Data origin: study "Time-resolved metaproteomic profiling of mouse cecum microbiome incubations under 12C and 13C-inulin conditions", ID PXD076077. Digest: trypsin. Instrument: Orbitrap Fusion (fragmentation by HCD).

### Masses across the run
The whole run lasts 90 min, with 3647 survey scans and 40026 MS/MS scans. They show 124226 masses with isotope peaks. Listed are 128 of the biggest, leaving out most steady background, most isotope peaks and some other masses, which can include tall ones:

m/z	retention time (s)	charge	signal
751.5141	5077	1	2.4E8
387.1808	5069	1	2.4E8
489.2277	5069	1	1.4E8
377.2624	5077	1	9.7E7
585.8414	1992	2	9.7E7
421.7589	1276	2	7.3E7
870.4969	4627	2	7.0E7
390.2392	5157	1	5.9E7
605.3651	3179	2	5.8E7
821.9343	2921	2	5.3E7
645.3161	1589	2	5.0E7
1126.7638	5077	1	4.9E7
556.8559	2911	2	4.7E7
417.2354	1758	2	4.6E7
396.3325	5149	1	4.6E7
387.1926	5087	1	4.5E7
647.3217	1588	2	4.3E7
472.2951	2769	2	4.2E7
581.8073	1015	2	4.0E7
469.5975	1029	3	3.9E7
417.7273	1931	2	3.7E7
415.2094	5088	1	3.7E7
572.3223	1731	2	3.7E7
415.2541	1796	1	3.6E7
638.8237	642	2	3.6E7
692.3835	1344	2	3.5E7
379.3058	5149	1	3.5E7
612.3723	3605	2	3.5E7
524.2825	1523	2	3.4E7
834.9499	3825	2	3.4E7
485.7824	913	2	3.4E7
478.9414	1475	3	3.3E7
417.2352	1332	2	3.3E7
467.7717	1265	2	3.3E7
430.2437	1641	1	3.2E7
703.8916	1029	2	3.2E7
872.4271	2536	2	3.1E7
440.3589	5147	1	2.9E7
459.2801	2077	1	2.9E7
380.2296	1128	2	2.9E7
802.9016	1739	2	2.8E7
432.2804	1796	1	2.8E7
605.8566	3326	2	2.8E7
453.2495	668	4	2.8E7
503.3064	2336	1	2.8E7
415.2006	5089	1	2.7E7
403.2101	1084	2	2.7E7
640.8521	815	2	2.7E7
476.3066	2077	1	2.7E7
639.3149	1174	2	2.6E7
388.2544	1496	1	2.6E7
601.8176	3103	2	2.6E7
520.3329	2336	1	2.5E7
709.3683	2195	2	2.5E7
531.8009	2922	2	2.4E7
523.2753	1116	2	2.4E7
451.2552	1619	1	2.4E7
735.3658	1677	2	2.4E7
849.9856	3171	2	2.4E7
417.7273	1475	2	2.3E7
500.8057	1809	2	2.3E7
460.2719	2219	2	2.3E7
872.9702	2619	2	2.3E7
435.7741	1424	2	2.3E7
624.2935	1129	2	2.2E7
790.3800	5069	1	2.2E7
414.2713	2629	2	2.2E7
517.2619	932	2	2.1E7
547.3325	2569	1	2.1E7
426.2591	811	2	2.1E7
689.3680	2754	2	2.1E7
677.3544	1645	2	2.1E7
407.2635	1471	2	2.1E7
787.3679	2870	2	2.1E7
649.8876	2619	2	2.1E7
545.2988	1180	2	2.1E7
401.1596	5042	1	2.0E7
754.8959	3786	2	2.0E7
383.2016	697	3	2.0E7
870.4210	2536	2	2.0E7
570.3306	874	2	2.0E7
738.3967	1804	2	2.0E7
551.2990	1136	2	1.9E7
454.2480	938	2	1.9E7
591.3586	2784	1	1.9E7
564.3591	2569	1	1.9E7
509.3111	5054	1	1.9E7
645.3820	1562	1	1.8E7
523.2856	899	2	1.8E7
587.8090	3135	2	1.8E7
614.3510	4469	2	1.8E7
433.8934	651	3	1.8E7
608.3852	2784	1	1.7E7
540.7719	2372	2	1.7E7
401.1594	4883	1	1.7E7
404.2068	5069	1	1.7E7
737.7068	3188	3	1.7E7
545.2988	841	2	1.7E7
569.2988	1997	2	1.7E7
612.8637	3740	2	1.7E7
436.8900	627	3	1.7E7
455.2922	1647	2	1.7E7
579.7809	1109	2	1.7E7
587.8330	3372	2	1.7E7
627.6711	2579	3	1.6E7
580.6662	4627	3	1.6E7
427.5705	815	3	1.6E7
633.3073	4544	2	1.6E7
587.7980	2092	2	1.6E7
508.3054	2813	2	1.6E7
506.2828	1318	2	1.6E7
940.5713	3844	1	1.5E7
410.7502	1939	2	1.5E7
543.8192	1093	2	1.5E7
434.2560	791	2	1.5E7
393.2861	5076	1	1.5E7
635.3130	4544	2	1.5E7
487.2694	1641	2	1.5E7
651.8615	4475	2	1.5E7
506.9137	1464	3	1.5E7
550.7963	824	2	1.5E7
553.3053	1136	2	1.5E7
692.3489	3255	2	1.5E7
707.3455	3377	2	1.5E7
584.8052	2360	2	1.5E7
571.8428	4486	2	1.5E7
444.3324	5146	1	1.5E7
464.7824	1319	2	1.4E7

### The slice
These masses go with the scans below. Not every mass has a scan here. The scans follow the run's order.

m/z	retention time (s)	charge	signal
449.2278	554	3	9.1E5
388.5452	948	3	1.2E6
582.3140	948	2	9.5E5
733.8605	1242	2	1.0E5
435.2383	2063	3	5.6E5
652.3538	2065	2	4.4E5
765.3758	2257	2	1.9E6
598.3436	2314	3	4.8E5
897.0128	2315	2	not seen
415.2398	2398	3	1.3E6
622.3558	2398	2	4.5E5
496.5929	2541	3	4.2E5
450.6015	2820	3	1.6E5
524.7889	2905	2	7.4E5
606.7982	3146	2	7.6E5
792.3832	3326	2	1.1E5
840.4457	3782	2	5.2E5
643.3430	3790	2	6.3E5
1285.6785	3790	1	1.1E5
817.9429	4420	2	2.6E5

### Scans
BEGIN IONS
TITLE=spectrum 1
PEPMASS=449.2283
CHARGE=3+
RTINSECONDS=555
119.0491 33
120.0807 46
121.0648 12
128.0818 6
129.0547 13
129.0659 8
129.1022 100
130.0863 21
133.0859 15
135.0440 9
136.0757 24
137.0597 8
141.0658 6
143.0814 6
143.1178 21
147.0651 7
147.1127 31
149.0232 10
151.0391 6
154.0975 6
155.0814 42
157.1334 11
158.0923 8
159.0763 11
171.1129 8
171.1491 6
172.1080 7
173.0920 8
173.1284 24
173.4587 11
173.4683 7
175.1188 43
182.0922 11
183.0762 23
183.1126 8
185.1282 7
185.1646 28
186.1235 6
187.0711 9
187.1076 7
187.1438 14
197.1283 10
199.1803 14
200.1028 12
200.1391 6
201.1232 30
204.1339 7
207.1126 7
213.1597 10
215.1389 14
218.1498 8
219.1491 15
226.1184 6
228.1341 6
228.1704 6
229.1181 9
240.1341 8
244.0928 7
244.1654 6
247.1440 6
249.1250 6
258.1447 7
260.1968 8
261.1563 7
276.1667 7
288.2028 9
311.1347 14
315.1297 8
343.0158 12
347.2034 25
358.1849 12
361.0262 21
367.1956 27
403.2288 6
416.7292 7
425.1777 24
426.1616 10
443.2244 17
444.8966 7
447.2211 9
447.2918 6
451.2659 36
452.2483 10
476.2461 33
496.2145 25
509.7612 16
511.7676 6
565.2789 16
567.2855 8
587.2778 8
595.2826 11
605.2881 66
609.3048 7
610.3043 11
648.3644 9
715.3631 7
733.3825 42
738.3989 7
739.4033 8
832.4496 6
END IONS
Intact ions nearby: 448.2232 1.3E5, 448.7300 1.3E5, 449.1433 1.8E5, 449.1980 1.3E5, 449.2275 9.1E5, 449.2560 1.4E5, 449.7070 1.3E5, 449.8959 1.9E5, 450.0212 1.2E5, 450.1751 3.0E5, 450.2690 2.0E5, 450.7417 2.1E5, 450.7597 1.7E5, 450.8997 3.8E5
Assigned peaks: 605.29: y5, 175.12: y1, 733.38: y6, 476.25: y4, 367.20: y6++, 496.21: b5-H2O, 347.20: y3, 425.18: b4-H2O, 183.08: b2-NH3, 443.22: precursor-H2O+++, 565.28: y10-NH3++, 509.76: y9++, 311.13: b3-NH3, 200.10: b2, 182.09: b2-H2O, 595.28: b6-H2O, 426.16: b4-NH3, 452.25: y8++, 587.28: y5-H2O, 315.13: internal-AQD, 158.09: y1-NH3, 416.73: y7++, 276.17: y2, 172.11: a2, 609.30: y11++, 832.45: y7
Proposed peptide: QAQDAVKEEATR, 99%

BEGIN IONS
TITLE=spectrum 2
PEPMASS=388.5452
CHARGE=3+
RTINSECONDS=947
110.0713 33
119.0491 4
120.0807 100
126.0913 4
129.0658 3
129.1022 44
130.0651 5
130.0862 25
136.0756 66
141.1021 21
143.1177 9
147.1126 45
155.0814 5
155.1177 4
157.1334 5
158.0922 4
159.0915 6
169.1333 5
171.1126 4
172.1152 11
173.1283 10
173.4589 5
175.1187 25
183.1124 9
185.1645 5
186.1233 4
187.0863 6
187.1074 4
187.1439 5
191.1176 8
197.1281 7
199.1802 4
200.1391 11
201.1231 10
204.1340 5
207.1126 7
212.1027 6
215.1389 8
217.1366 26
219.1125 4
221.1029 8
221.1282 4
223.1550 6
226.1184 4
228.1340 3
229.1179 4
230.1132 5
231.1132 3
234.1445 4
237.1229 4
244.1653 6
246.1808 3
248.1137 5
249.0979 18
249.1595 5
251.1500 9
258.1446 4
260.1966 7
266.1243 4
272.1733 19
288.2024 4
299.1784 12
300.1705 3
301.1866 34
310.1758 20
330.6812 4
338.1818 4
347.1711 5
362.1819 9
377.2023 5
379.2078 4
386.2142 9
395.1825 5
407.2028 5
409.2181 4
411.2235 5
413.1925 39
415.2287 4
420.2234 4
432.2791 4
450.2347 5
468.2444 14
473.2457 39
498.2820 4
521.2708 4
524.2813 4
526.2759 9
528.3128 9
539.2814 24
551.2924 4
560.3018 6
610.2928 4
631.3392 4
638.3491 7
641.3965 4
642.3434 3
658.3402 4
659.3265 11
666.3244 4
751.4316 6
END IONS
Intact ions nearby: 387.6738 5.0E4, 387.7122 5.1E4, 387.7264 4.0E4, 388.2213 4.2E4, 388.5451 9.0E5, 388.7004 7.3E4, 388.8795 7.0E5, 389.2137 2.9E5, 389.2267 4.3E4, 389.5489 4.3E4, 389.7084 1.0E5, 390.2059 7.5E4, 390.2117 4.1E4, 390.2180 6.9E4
Assigned peaks: 120.08: imm(F), 136.08: imm(Y), 147.11: y1, 129.10: y1-H2O, 413.19: b3, 110.07: imm(H), 130.09: y1-NH3, 539.28: y5, 310.18: y2, 468.24: y4, 526.28: b4, 251.15: y7+++, 638.35: y6, 212.10: internal-AGT-H2O, 751.43: y7, 411.22: y3, 395.18: b3-H2O, 450.23: y4-H2O, 230.11: internal-AGT, 377.20: b7++, 521.27: y5-H2O, 498.28: a4, 379.21: internal-QHL, 228.13: internal-VAG
Proposed peptide: FQHLVAGTYK, 99%

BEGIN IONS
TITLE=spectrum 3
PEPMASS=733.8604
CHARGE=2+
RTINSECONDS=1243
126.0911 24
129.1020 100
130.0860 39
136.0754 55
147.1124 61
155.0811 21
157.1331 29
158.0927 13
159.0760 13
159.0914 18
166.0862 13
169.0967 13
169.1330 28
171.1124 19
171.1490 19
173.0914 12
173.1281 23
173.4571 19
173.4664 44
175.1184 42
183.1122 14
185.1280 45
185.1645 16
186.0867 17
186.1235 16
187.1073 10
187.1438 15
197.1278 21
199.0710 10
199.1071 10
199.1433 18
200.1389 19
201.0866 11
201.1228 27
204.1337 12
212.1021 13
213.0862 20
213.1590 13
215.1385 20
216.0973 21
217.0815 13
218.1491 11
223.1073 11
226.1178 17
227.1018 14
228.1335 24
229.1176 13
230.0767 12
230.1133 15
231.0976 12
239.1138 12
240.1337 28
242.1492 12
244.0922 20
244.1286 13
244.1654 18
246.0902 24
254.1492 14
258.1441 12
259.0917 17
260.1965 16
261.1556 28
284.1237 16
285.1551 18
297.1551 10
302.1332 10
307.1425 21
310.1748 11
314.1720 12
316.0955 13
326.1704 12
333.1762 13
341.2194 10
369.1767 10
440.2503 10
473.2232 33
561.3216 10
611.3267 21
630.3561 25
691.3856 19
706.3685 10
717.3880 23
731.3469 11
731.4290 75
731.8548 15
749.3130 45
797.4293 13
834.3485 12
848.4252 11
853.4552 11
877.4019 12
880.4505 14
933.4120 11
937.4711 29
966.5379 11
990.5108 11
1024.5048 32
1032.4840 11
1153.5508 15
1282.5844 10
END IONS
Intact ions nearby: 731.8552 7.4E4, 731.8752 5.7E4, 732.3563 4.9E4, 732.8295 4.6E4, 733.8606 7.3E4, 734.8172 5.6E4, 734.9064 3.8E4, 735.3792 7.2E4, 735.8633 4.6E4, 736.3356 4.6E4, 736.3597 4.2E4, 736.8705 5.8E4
Assigned peaks: 136.08: imm(Y), 185.13: b2, 175.12: y1, 1024.50: y10, 937.47: y9, 157.13: a2, 630.36: y6, 717.39: y7, 1153.55: y11, 880.45: y8, 158.09: y1-NH3, 314.17: b3, 1282.58: y12
Proposed peptide: IAEESGYSPATVSR, 99%

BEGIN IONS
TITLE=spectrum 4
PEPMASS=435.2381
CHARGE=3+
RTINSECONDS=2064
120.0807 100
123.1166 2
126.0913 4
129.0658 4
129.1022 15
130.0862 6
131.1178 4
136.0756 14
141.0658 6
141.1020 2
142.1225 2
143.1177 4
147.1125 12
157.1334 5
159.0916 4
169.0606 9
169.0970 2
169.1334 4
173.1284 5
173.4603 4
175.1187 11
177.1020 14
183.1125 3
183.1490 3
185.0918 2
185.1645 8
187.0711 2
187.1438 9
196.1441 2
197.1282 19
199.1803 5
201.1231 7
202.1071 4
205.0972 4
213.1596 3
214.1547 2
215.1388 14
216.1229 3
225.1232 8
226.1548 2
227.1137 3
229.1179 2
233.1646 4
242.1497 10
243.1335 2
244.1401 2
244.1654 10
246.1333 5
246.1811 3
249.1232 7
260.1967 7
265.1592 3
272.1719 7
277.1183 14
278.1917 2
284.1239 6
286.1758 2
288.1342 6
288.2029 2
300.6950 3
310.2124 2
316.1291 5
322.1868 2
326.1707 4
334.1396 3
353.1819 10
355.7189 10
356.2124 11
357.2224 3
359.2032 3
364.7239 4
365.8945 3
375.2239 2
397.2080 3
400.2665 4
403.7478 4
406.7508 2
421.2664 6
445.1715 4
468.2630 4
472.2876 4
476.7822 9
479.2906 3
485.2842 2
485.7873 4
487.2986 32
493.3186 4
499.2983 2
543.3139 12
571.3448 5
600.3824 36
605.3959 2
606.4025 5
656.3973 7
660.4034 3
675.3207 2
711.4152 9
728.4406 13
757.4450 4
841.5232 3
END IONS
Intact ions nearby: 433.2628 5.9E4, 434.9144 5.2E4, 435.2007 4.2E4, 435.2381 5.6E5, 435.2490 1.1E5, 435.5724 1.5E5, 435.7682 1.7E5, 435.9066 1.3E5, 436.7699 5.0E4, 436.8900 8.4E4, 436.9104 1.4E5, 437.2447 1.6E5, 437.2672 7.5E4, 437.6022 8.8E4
Assigned peaks: 120.08: imm(F), 600.38: y5, 487.30: y4, 129.10: y1-H2O, 177.10: internal-GF-CO, 215.14: internal-EL-CO, 277.12: internal-FE, 728.44: y6, 147.11: y1, 356.21: y6-NH3++, 355.72: y6-H2O++, 244.17: y2, 242.15: internal-LQ, 476.78: y8-H2O++, 169.06: b2-H2O, 711.42: y6-NH3, 225.12: internal-EL-H2O, 249.12: internal-FE-CO, 201.12: internal-LS, 130.09: y1-NH3, 421.27: y7++, 316.13: b3-H2O, 173.13: internal-LS-CO, 400.27: y3, 485.79: y8++, 445.17: b4-H2O, 205.10: internal-GF, 364.72: y6++, 357.22: internal-LSR, 334.14: b3, 841.52: y7, 300.70: y5++, 183.11: internal-LS-H2O, 485.28: internal-QLSR, 244.14: internal-SR, 214.15: internal-LQ-CO, 243.13: internal-EL, 187.07: b2, 226.15: y2-H2O
Proposed peptide: EGFELQLSRPK, 99%

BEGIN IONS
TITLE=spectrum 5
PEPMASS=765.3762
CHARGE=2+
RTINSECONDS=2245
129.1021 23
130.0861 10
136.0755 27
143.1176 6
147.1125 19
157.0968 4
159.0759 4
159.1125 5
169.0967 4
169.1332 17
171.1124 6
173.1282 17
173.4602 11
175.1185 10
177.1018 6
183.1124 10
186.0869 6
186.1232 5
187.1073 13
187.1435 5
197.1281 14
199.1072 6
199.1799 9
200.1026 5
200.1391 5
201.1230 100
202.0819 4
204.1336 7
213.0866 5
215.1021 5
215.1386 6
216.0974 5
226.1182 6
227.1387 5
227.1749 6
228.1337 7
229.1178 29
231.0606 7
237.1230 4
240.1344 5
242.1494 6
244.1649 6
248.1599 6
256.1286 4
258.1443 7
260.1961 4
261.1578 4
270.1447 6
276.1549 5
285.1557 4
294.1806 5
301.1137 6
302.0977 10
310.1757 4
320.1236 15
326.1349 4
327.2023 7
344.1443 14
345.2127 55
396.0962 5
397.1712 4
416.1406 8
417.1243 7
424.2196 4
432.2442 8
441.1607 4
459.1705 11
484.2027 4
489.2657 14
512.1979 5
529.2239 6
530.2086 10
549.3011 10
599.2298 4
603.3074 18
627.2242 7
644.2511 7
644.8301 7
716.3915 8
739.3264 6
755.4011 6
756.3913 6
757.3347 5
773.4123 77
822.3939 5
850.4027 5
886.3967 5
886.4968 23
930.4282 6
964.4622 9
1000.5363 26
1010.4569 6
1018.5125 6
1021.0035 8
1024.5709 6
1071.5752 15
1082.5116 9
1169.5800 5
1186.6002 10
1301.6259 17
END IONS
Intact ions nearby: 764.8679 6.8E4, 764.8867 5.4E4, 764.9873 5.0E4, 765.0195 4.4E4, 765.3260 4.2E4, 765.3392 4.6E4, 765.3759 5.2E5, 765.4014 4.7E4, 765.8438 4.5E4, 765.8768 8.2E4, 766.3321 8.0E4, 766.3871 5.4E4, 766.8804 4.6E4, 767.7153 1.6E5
Assigned peaks: 201.12: a2, 773.41: y8, 345.21: y3, 229.12: b2, 1000.54: y10, 129.10: y1-H2O, 886.50: y9, 147.11: y1, 603.31: y6, 1301.63: y13, 1071.58: y11, 489.27: y5, 344.14: b3, 459.17: b4, 130.09: y1-NH3, 530.21: b5, 302.10: internal-DDA, 1186.60: y12, 432.24: y4, 716.39: y7, 416.14: internal-DDAN, 327.20: y3-H2O, 228.13: internal-NI, 627.22: b6-NH3, 231.06: internal-DD, 644.25: b6, 756.39: y8-NH3, 739.33: b7-H2O, 755.40: y8-H2O, 301.11: internal-DAN, 248.16: y2, 186.09: internal-AN, 199.11: internal-PT, 143.12: internal-IG-CO, 171.11: internal-IG, 512.20: b5-H2O, 757.33: b7, 200.14: internal-NI-CO, 1169.58: y12-NH3, 441.16: b4-H2O, 285.16: internal-NIG, 326.13: b3-H2O
Proposed peptide: DLDDANIGLNGSPTK, 99%

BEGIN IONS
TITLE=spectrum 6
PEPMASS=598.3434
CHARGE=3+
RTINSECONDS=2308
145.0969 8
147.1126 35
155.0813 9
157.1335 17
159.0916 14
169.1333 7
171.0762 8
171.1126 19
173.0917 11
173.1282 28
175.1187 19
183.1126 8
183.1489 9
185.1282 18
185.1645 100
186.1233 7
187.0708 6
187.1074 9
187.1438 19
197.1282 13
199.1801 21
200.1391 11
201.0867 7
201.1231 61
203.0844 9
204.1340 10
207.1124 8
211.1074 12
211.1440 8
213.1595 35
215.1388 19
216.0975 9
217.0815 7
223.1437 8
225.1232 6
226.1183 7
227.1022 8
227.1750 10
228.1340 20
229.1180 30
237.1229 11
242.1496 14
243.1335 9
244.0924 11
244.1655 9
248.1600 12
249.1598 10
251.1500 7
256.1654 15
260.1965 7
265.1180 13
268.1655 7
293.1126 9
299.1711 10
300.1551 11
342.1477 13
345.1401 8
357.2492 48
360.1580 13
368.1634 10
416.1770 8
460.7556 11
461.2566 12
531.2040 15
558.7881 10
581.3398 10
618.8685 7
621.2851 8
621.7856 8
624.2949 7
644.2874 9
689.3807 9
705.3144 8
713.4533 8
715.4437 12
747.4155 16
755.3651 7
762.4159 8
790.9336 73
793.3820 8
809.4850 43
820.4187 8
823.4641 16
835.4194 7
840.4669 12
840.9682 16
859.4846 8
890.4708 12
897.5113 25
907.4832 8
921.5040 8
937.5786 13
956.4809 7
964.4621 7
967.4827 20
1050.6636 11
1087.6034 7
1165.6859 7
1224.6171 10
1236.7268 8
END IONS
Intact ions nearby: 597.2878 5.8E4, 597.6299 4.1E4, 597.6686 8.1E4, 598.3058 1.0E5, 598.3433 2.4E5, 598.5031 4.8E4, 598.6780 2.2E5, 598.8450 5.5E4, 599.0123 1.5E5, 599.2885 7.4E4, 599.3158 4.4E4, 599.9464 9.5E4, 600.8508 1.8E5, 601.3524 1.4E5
Assigned peaks: 185.16: a2, 790.93: y16++, 357.25: y3, 809.49: y8, 213.16: b2, 147.11: y1, 840.97: y17++ 13C, 747.42: y15++, 937.58: y9, 840.47: y17++, 300.16: internal-ADI, 1050.66: y10, 299.17: internal-NAL, 216.10: internal-SGA, 345.14: internal-SGAE, 1236.73: y12, 260.20: y2, 618.87: y12++, 1165.69: y11
Proposed peptide: IVSGAEADIKPGNALPLK, 99%

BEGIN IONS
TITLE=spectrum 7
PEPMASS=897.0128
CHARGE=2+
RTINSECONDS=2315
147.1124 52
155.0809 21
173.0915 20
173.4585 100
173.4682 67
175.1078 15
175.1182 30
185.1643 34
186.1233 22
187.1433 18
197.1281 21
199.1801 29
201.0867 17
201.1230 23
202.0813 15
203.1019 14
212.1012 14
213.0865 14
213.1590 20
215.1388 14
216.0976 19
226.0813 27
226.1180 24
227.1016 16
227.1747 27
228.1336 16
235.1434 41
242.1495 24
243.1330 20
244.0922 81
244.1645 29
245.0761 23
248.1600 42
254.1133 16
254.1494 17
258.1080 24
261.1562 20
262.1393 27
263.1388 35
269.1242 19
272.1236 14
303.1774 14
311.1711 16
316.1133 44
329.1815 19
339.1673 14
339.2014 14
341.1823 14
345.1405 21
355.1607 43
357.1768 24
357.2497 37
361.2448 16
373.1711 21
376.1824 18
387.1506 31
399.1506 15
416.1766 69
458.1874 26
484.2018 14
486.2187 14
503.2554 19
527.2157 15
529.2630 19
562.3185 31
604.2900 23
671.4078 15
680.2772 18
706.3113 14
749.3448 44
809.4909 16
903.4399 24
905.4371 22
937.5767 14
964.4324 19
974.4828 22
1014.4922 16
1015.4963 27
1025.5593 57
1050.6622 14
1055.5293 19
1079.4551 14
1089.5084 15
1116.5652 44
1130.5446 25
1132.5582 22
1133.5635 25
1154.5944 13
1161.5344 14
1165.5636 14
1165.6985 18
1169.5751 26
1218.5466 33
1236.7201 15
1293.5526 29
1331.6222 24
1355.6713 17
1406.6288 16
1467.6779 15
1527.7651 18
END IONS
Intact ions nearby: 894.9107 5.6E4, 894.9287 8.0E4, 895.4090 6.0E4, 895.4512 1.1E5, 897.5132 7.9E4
Same neutral mass as scan 6, at another charge and at about the same time. The peaks in common include scan 6's b2, y1, y3, y8, y9, y10, y11 and y12.
Assigned peaks: 147.11: y1, 357.25: y3, 185.16: a2, 213.16: b2, 1165.70: y11, 809.49: y8, 1236.72: y12, 339.20: b4-H2O, 1050.66: y10, 937.58: y9
Proposed peptide: IVSGAEADIKPGNALPLK, 90%

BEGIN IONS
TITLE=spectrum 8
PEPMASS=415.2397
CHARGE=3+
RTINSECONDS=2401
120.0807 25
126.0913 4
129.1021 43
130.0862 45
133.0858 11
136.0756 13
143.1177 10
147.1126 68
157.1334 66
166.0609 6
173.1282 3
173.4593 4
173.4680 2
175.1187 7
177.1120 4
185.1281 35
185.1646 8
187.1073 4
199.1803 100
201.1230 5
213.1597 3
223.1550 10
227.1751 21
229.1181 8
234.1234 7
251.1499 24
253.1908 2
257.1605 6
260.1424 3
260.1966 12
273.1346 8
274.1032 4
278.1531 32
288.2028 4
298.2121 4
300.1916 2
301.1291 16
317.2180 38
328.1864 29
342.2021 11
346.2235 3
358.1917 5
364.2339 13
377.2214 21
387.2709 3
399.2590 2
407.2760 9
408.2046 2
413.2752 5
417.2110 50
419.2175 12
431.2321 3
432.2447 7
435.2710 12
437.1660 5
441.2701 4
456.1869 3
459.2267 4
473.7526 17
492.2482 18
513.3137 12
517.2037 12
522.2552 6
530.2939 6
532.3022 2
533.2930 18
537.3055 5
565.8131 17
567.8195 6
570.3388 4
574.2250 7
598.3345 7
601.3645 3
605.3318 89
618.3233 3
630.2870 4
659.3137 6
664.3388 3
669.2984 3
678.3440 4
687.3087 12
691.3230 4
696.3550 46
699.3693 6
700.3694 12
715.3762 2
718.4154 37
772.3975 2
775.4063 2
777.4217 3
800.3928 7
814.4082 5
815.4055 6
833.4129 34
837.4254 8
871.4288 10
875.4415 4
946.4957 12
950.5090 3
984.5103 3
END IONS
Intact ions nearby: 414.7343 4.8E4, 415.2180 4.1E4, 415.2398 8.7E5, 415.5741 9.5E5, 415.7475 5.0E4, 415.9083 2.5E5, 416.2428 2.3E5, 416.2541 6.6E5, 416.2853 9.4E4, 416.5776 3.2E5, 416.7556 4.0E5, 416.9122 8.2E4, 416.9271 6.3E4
Assigned peaks: 147.11: y1, 157.13: a2, 417.21: y7++, 696.36: y6, 130.09: y1-NH3, 129.10: y1-H2O, 317.22: y3, 185.13: b2, 833.41: y7, 533.29: y5, 473.75: y8++, 565.81: y10++, 136.08: imm(Y), 364.23: internal-LLH, 435.27: internal-ALLH, 517.20: internal-HYTD, 946.50: y8, 260.20: y2, 432.24: y4, 815.41: y7-H2O, 530.29: y9++, 437.17: internal-YTDG, 298.21: b3, 274.10: internal-TDG, 678.34: y6-H2O, 984.51: b9, 408.20: y7-H2O++, 300.19: y3-NH3
Proposed peptide: IALLHYTDGIK, 99%

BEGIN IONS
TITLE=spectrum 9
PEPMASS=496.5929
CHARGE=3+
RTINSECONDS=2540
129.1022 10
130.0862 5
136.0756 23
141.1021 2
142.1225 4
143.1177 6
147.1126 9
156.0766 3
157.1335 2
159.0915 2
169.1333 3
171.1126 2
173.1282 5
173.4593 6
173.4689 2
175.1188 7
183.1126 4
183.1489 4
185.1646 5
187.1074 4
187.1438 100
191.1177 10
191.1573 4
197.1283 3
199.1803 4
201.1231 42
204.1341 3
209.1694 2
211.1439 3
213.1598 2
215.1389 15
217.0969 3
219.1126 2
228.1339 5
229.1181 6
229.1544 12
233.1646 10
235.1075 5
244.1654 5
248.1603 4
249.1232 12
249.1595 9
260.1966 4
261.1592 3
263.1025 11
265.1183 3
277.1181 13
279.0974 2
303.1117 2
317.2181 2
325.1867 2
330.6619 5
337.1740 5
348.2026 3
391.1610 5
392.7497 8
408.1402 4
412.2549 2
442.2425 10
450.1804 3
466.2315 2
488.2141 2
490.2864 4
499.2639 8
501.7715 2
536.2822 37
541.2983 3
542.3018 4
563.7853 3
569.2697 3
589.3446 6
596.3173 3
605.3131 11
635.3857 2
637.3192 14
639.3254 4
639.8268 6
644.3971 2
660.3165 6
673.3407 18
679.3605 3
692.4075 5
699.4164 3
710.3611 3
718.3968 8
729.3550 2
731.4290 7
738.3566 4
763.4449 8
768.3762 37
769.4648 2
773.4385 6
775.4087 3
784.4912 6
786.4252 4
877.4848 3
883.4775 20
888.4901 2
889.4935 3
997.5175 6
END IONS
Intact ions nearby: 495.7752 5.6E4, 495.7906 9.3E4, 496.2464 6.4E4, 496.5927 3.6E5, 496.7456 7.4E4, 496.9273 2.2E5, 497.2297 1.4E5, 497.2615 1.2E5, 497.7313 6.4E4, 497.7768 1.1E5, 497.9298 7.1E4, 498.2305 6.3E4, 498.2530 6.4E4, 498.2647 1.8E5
Assigned peaks: 187.14: a2, 536.28: y4, 136.08: imm(Y), 883.48: y7, 673.34: y5, 215.14: b2, 637.32: y10++, 442.24: y7++, 499.26: y8++, 175.12: y1, 997.52: y8, 391.16: internal-FEN, 337.17: y5++, 786.43: y6, 563.79: y9++, 348.20: internal-PLH, 197.13: b2-H2O, 325.19: internal-NPL, 488.21: internal-FENP
Proposed peptide: TIFENPLHPYTR, 99%
Apparently also in the isolation window: INAGSIIFR, charge 2, m/z 495.79; its peaks: 228.13: b2, 635.39: y5, 692.41: y6, 763.44: y7, 877.48: y8

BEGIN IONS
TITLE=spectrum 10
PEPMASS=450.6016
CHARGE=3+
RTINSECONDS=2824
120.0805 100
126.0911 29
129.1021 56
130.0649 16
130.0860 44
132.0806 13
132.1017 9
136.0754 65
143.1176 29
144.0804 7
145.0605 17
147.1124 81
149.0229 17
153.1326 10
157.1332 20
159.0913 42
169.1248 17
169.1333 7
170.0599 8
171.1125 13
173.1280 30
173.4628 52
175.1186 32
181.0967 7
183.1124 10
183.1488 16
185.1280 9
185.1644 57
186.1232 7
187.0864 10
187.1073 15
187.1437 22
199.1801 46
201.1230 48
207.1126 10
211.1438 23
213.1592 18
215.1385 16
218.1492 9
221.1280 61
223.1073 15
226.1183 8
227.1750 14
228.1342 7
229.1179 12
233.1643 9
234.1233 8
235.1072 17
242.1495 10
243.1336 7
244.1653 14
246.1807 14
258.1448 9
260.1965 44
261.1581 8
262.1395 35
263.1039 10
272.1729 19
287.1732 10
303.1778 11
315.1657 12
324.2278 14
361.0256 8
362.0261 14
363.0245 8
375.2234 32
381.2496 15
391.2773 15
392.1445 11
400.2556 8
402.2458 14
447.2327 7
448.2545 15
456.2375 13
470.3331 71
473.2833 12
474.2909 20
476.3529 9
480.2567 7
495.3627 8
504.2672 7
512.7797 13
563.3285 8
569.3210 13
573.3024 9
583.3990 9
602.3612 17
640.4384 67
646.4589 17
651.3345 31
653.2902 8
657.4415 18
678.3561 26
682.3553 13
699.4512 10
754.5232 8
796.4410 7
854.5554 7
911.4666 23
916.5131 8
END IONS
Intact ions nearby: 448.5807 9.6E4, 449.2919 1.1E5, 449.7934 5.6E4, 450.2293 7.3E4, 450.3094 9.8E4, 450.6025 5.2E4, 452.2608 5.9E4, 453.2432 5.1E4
Assigned peaks: 185.16: a2, 175.12: y1, 911.47: y8, 213.16: b2, 602.36: y5, 402.25: y3, 512.78: y9++, 569.32: y10++, 456.24: y8++, 796.44: y7, 504.27: y9-NH3++, 447.23: y8-H2O++
Proposed peptide: LVLIDGHSILNR, 45% / IVLIDGHSILNR, 45%
Leucine and isoleucine cannot be told apart here.

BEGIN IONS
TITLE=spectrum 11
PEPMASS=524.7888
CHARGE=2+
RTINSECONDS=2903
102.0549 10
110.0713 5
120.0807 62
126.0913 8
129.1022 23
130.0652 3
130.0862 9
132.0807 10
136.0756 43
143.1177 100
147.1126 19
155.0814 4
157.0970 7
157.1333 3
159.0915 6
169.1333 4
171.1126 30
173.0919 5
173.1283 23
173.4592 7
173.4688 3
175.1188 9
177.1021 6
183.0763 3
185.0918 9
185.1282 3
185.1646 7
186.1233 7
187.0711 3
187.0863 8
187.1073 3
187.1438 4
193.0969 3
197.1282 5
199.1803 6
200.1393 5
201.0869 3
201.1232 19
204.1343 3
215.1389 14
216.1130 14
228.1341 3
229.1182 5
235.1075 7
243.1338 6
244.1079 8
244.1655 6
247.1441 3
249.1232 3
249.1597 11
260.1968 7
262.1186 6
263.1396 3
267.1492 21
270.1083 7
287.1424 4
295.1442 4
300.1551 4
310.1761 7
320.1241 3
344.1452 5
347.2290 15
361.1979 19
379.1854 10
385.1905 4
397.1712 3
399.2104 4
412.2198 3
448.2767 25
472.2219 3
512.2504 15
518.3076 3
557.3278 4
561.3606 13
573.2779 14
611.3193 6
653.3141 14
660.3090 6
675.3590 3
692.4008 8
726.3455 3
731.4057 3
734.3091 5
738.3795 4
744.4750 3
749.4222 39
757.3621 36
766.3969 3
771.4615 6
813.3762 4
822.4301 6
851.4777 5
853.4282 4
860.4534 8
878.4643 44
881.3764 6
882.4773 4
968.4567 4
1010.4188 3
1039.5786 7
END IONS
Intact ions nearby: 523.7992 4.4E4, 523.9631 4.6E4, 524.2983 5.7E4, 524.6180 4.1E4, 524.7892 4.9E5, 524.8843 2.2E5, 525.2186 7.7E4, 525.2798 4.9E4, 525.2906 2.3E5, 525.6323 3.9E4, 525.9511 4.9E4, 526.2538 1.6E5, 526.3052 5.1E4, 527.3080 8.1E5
Assigned peaks: 143.12: a2, 878.46: y8, 749.42: y7, 171.11: b2, 448.28: y4, 129.10: y1-H2O, 147.11: y1, 347.23: y3, 561.36: y5, 102.05: imm(E), 130.09: y1-NH3, 860.45: y8-H2O, 692.40: y6, 260.20: y2, 300.16: b3, 731.41: y7-H2O
Proposed peptide: GLEGMITSIK, 99%

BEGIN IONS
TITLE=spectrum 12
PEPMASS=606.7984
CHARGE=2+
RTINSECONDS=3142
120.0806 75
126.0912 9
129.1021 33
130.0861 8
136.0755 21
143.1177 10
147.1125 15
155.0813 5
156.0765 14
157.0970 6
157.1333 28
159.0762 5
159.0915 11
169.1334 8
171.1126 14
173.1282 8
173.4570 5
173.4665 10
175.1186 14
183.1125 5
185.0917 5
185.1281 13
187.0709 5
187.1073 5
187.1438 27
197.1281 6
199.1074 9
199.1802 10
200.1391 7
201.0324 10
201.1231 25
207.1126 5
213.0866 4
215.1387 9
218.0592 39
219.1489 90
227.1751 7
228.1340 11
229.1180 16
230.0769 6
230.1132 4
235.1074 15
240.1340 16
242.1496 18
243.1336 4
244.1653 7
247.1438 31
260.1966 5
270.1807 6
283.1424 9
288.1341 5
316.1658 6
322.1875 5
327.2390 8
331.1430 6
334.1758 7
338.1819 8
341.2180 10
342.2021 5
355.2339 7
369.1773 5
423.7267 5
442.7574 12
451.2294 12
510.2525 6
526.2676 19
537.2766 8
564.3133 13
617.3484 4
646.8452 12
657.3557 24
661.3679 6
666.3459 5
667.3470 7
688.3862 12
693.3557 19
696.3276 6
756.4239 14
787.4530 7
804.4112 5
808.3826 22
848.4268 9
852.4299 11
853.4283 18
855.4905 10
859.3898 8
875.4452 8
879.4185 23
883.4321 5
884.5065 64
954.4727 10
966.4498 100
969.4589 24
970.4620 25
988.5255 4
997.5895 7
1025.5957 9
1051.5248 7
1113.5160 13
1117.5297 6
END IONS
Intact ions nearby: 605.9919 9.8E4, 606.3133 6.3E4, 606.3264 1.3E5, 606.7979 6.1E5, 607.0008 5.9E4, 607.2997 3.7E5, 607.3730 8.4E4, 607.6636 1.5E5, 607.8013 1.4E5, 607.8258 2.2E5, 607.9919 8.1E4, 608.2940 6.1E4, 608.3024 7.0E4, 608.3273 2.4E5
Assigned peaks: 966.45: y8, 219.15: a2, 120.08: imm(F), 247.14: b2, 879.42: y7, 808.38: y6, 693.36: y5, 175.12: y1, 564.31: y4, 1113.52: y9, 451.23: y3, 334.18: b3, 316.17: b3-H2O
Proposed peptide: VFSADEIFER, 99%

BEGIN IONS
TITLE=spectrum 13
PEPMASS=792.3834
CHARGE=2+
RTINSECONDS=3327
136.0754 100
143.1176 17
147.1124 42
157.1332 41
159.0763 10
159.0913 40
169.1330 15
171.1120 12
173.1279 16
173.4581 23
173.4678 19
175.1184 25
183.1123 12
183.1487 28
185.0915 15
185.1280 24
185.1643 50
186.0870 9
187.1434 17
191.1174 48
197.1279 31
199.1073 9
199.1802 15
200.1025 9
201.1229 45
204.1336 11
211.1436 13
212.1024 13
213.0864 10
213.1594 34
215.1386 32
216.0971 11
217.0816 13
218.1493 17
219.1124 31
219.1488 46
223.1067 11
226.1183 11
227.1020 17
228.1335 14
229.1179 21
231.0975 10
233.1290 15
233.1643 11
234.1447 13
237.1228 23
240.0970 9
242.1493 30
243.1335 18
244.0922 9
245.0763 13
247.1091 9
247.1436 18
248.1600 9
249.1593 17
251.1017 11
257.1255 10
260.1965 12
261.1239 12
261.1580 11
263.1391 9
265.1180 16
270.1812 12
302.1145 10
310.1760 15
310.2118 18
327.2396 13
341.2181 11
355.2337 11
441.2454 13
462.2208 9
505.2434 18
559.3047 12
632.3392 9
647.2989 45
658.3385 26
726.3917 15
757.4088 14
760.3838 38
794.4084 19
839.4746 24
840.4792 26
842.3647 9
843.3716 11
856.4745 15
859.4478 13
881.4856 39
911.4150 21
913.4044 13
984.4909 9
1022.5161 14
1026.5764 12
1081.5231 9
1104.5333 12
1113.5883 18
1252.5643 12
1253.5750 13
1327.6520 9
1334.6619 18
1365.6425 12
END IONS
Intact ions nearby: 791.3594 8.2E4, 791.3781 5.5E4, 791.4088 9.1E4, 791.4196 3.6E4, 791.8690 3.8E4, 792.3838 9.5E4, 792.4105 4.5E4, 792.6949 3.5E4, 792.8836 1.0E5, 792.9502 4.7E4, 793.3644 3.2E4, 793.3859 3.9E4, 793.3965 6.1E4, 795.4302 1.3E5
Assigned peaks: 136.08: imm(Y), 191.12: a2, 201.12: y2-NH3, 647.30: y6, 147.11: y1, 760.38: y7, 219.11: b2, 218.15: y2, 1022.52: y9, 859.45: y8, 1253.58: y11 13C, 1365.64: y12, 1104.53: b10-H2O, 1252.56: y11, 270.18: internal-VIG, 462.22: y4
Proposed peptide: AFLDDYVIGQDEAK, 99%

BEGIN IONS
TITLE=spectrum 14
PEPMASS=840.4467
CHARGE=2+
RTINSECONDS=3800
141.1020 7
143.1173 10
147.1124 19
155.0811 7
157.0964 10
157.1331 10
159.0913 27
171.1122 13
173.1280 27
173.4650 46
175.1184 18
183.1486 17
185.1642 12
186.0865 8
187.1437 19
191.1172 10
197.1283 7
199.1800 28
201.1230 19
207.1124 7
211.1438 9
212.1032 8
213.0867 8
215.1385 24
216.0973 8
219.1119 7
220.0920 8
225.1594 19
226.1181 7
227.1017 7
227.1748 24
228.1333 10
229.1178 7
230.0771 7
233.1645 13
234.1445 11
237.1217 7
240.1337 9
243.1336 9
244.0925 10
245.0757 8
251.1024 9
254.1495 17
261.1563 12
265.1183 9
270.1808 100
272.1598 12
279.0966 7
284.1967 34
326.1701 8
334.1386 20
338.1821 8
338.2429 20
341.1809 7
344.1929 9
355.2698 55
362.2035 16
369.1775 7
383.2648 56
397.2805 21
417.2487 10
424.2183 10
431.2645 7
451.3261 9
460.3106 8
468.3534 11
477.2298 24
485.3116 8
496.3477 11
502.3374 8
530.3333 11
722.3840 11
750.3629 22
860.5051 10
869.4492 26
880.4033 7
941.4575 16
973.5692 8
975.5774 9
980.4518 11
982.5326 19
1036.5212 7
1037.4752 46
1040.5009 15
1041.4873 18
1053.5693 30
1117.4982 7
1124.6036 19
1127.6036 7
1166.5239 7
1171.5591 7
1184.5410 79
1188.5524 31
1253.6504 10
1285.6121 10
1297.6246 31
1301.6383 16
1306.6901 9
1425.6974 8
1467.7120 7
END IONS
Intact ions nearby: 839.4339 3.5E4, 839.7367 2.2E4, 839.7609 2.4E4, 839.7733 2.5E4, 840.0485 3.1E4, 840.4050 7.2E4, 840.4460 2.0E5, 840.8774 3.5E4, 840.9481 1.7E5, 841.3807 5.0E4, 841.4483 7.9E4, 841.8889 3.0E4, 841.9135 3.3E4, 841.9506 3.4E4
Assigned peaks: 270.18: b3, 1184.54: y11, 383.26: b4, 355.27: a4, 1037.48: y10, 284.20: internal-GLL, 1297.62: y12, 477.23: y4, 750.36: y7, 397.28: internal-GLLI, 147.11: y1, 362.20: y3, 468.35: a5, 234.14: y2, 496.35: b5, 980.45: y9, 157.10: b2, 344.19: y3-H2O, 1166.52: y11-H2O, 431.26: internal-LIFG
Proposed peptide: VGLLIFGTESSVDQSK, 99%

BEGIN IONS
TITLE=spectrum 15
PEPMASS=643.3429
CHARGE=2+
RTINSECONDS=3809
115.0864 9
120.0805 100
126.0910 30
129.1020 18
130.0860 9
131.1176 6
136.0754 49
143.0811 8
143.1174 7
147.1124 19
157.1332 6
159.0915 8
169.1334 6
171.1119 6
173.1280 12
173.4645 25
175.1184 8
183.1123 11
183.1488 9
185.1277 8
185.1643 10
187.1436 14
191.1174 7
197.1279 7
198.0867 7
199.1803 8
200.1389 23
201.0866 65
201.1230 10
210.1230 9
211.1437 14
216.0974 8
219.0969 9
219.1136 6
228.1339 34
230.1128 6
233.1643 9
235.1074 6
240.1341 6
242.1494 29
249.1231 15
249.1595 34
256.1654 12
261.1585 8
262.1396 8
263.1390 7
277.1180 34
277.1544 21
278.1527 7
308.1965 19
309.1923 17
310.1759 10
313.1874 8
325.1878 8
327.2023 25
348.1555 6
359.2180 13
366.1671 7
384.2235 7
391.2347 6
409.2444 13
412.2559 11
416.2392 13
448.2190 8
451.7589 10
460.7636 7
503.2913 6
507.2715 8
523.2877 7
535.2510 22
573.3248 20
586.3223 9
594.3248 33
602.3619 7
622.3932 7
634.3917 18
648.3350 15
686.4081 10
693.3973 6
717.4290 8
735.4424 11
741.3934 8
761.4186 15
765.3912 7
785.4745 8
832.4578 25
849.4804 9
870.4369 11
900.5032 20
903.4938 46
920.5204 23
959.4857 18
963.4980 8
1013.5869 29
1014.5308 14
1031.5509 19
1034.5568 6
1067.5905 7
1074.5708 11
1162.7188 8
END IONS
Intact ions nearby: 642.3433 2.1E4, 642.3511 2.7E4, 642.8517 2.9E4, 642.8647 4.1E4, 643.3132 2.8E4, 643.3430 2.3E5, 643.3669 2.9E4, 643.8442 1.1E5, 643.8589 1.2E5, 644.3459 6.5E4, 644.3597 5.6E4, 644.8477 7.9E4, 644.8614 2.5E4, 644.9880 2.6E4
Assigned peaks: 120.08: imm(F), 201.09: y2-H2O, 903.49: b9-NH3, 228.13: b2, 594.32: internal-PPLTNA, 327.20: b3, 832.46: b8-NH3, 920.52: b9, 200.14: a2, 308.20: internal-PPL, 634.39: b6, 959.49: y9, 309.19: b3-H2O, 409.24: internal-PPLT, 735.44: b7, 310.18: b3-NH3, 219.10: y2, 849.48: b8, 210.12: b2-H2O, 717.43: b7-H2O, 1067.59: b10, 523.29: internal-PPLTN, 366.17: y3, 503.29: b5-H2O, 348.16: y3-H2O
Proposed peptide: QVVPPLTNAFEA, 99%
Apparently also in the isolation window: AALQAALLSWDK, charge 2, m/z 643.86; its peaks: 143.08: b2, 147.11: y1, 256.17: b3, 262.14: y2, 384.22: b4, 448.22: y3, 535.25: y4, 648.34: y5, 761.42: y6, 1031.55: y9

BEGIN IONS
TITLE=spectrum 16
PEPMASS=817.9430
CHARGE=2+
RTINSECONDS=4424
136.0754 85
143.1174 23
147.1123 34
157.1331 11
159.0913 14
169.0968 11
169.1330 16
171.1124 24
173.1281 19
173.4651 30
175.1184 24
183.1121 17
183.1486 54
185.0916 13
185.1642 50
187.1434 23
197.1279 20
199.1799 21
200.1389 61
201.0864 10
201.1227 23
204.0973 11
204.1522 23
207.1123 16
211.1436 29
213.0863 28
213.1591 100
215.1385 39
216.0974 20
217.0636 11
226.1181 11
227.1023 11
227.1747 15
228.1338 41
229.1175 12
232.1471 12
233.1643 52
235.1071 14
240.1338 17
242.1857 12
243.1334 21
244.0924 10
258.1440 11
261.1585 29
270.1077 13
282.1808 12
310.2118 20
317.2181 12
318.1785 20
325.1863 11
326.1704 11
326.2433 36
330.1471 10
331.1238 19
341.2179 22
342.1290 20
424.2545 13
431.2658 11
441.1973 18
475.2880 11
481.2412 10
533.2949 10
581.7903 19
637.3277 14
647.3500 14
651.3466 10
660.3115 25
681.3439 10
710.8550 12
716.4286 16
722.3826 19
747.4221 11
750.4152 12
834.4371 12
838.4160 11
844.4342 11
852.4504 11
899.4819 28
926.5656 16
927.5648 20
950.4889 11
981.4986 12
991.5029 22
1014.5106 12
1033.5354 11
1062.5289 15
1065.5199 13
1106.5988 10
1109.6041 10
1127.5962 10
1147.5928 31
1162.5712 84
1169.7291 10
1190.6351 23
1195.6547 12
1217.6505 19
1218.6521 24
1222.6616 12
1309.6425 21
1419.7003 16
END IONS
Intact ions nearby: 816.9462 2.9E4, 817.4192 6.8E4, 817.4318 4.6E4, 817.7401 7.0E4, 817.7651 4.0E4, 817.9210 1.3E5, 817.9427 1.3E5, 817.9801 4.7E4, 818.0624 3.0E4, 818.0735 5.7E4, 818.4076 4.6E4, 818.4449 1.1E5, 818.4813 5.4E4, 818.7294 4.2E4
Assigned peaks: 213.16: b2, 136.08: imm(Y), 1162.57: y11, 185.16: a2, 326.24: b3, 147.11: y1, 1309.64: y12, 581.79: y11++, 722.38: y7, 441.20: internal-PDLD, 1065.52: y10, 950.49: y9, 326.17: internal-PDL, 651.35: y6, 244.09: internal-DAG
Proposed peptide: VLIFPDLDAGNIGYK, 98%

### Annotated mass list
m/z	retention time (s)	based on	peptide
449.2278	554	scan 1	QAQDAVKEEATR
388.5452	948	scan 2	FQHLVAGTYK
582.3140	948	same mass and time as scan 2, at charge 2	FQHLVAGTYK
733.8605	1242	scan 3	IAEESGYSPATVSR
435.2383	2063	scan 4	EGFELQLSRPK
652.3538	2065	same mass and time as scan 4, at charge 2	EGFELQLSRPK
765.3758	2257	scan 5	DLDDANIGLNGSPTK
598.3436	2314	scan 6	IVSGAEADIKPGNALPLK
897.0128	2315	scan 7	IVSGAEADIKPGNALPLK
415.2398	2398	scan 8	IALLHYTDGIK
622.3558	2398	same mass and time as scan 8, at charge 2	IALLHYTDGIK
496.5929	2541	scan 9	TIFENPLHPYTR
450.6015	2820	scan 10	LVLIDGHSILNR (I or L uncertain)
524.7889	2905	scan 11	GLEGMITSIK
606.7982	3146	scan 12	VFSADEIFER
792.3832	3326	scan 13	AFLDDYVIGQDEAK
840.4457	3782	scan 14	VGLLIFGTESSVDQSK
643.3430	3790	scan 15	QVVPPLTNAFEA
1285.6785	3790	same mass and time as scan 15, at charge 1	QVVPPLTNAFEA
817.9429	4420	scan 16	VLIFPDLDAGNIGYK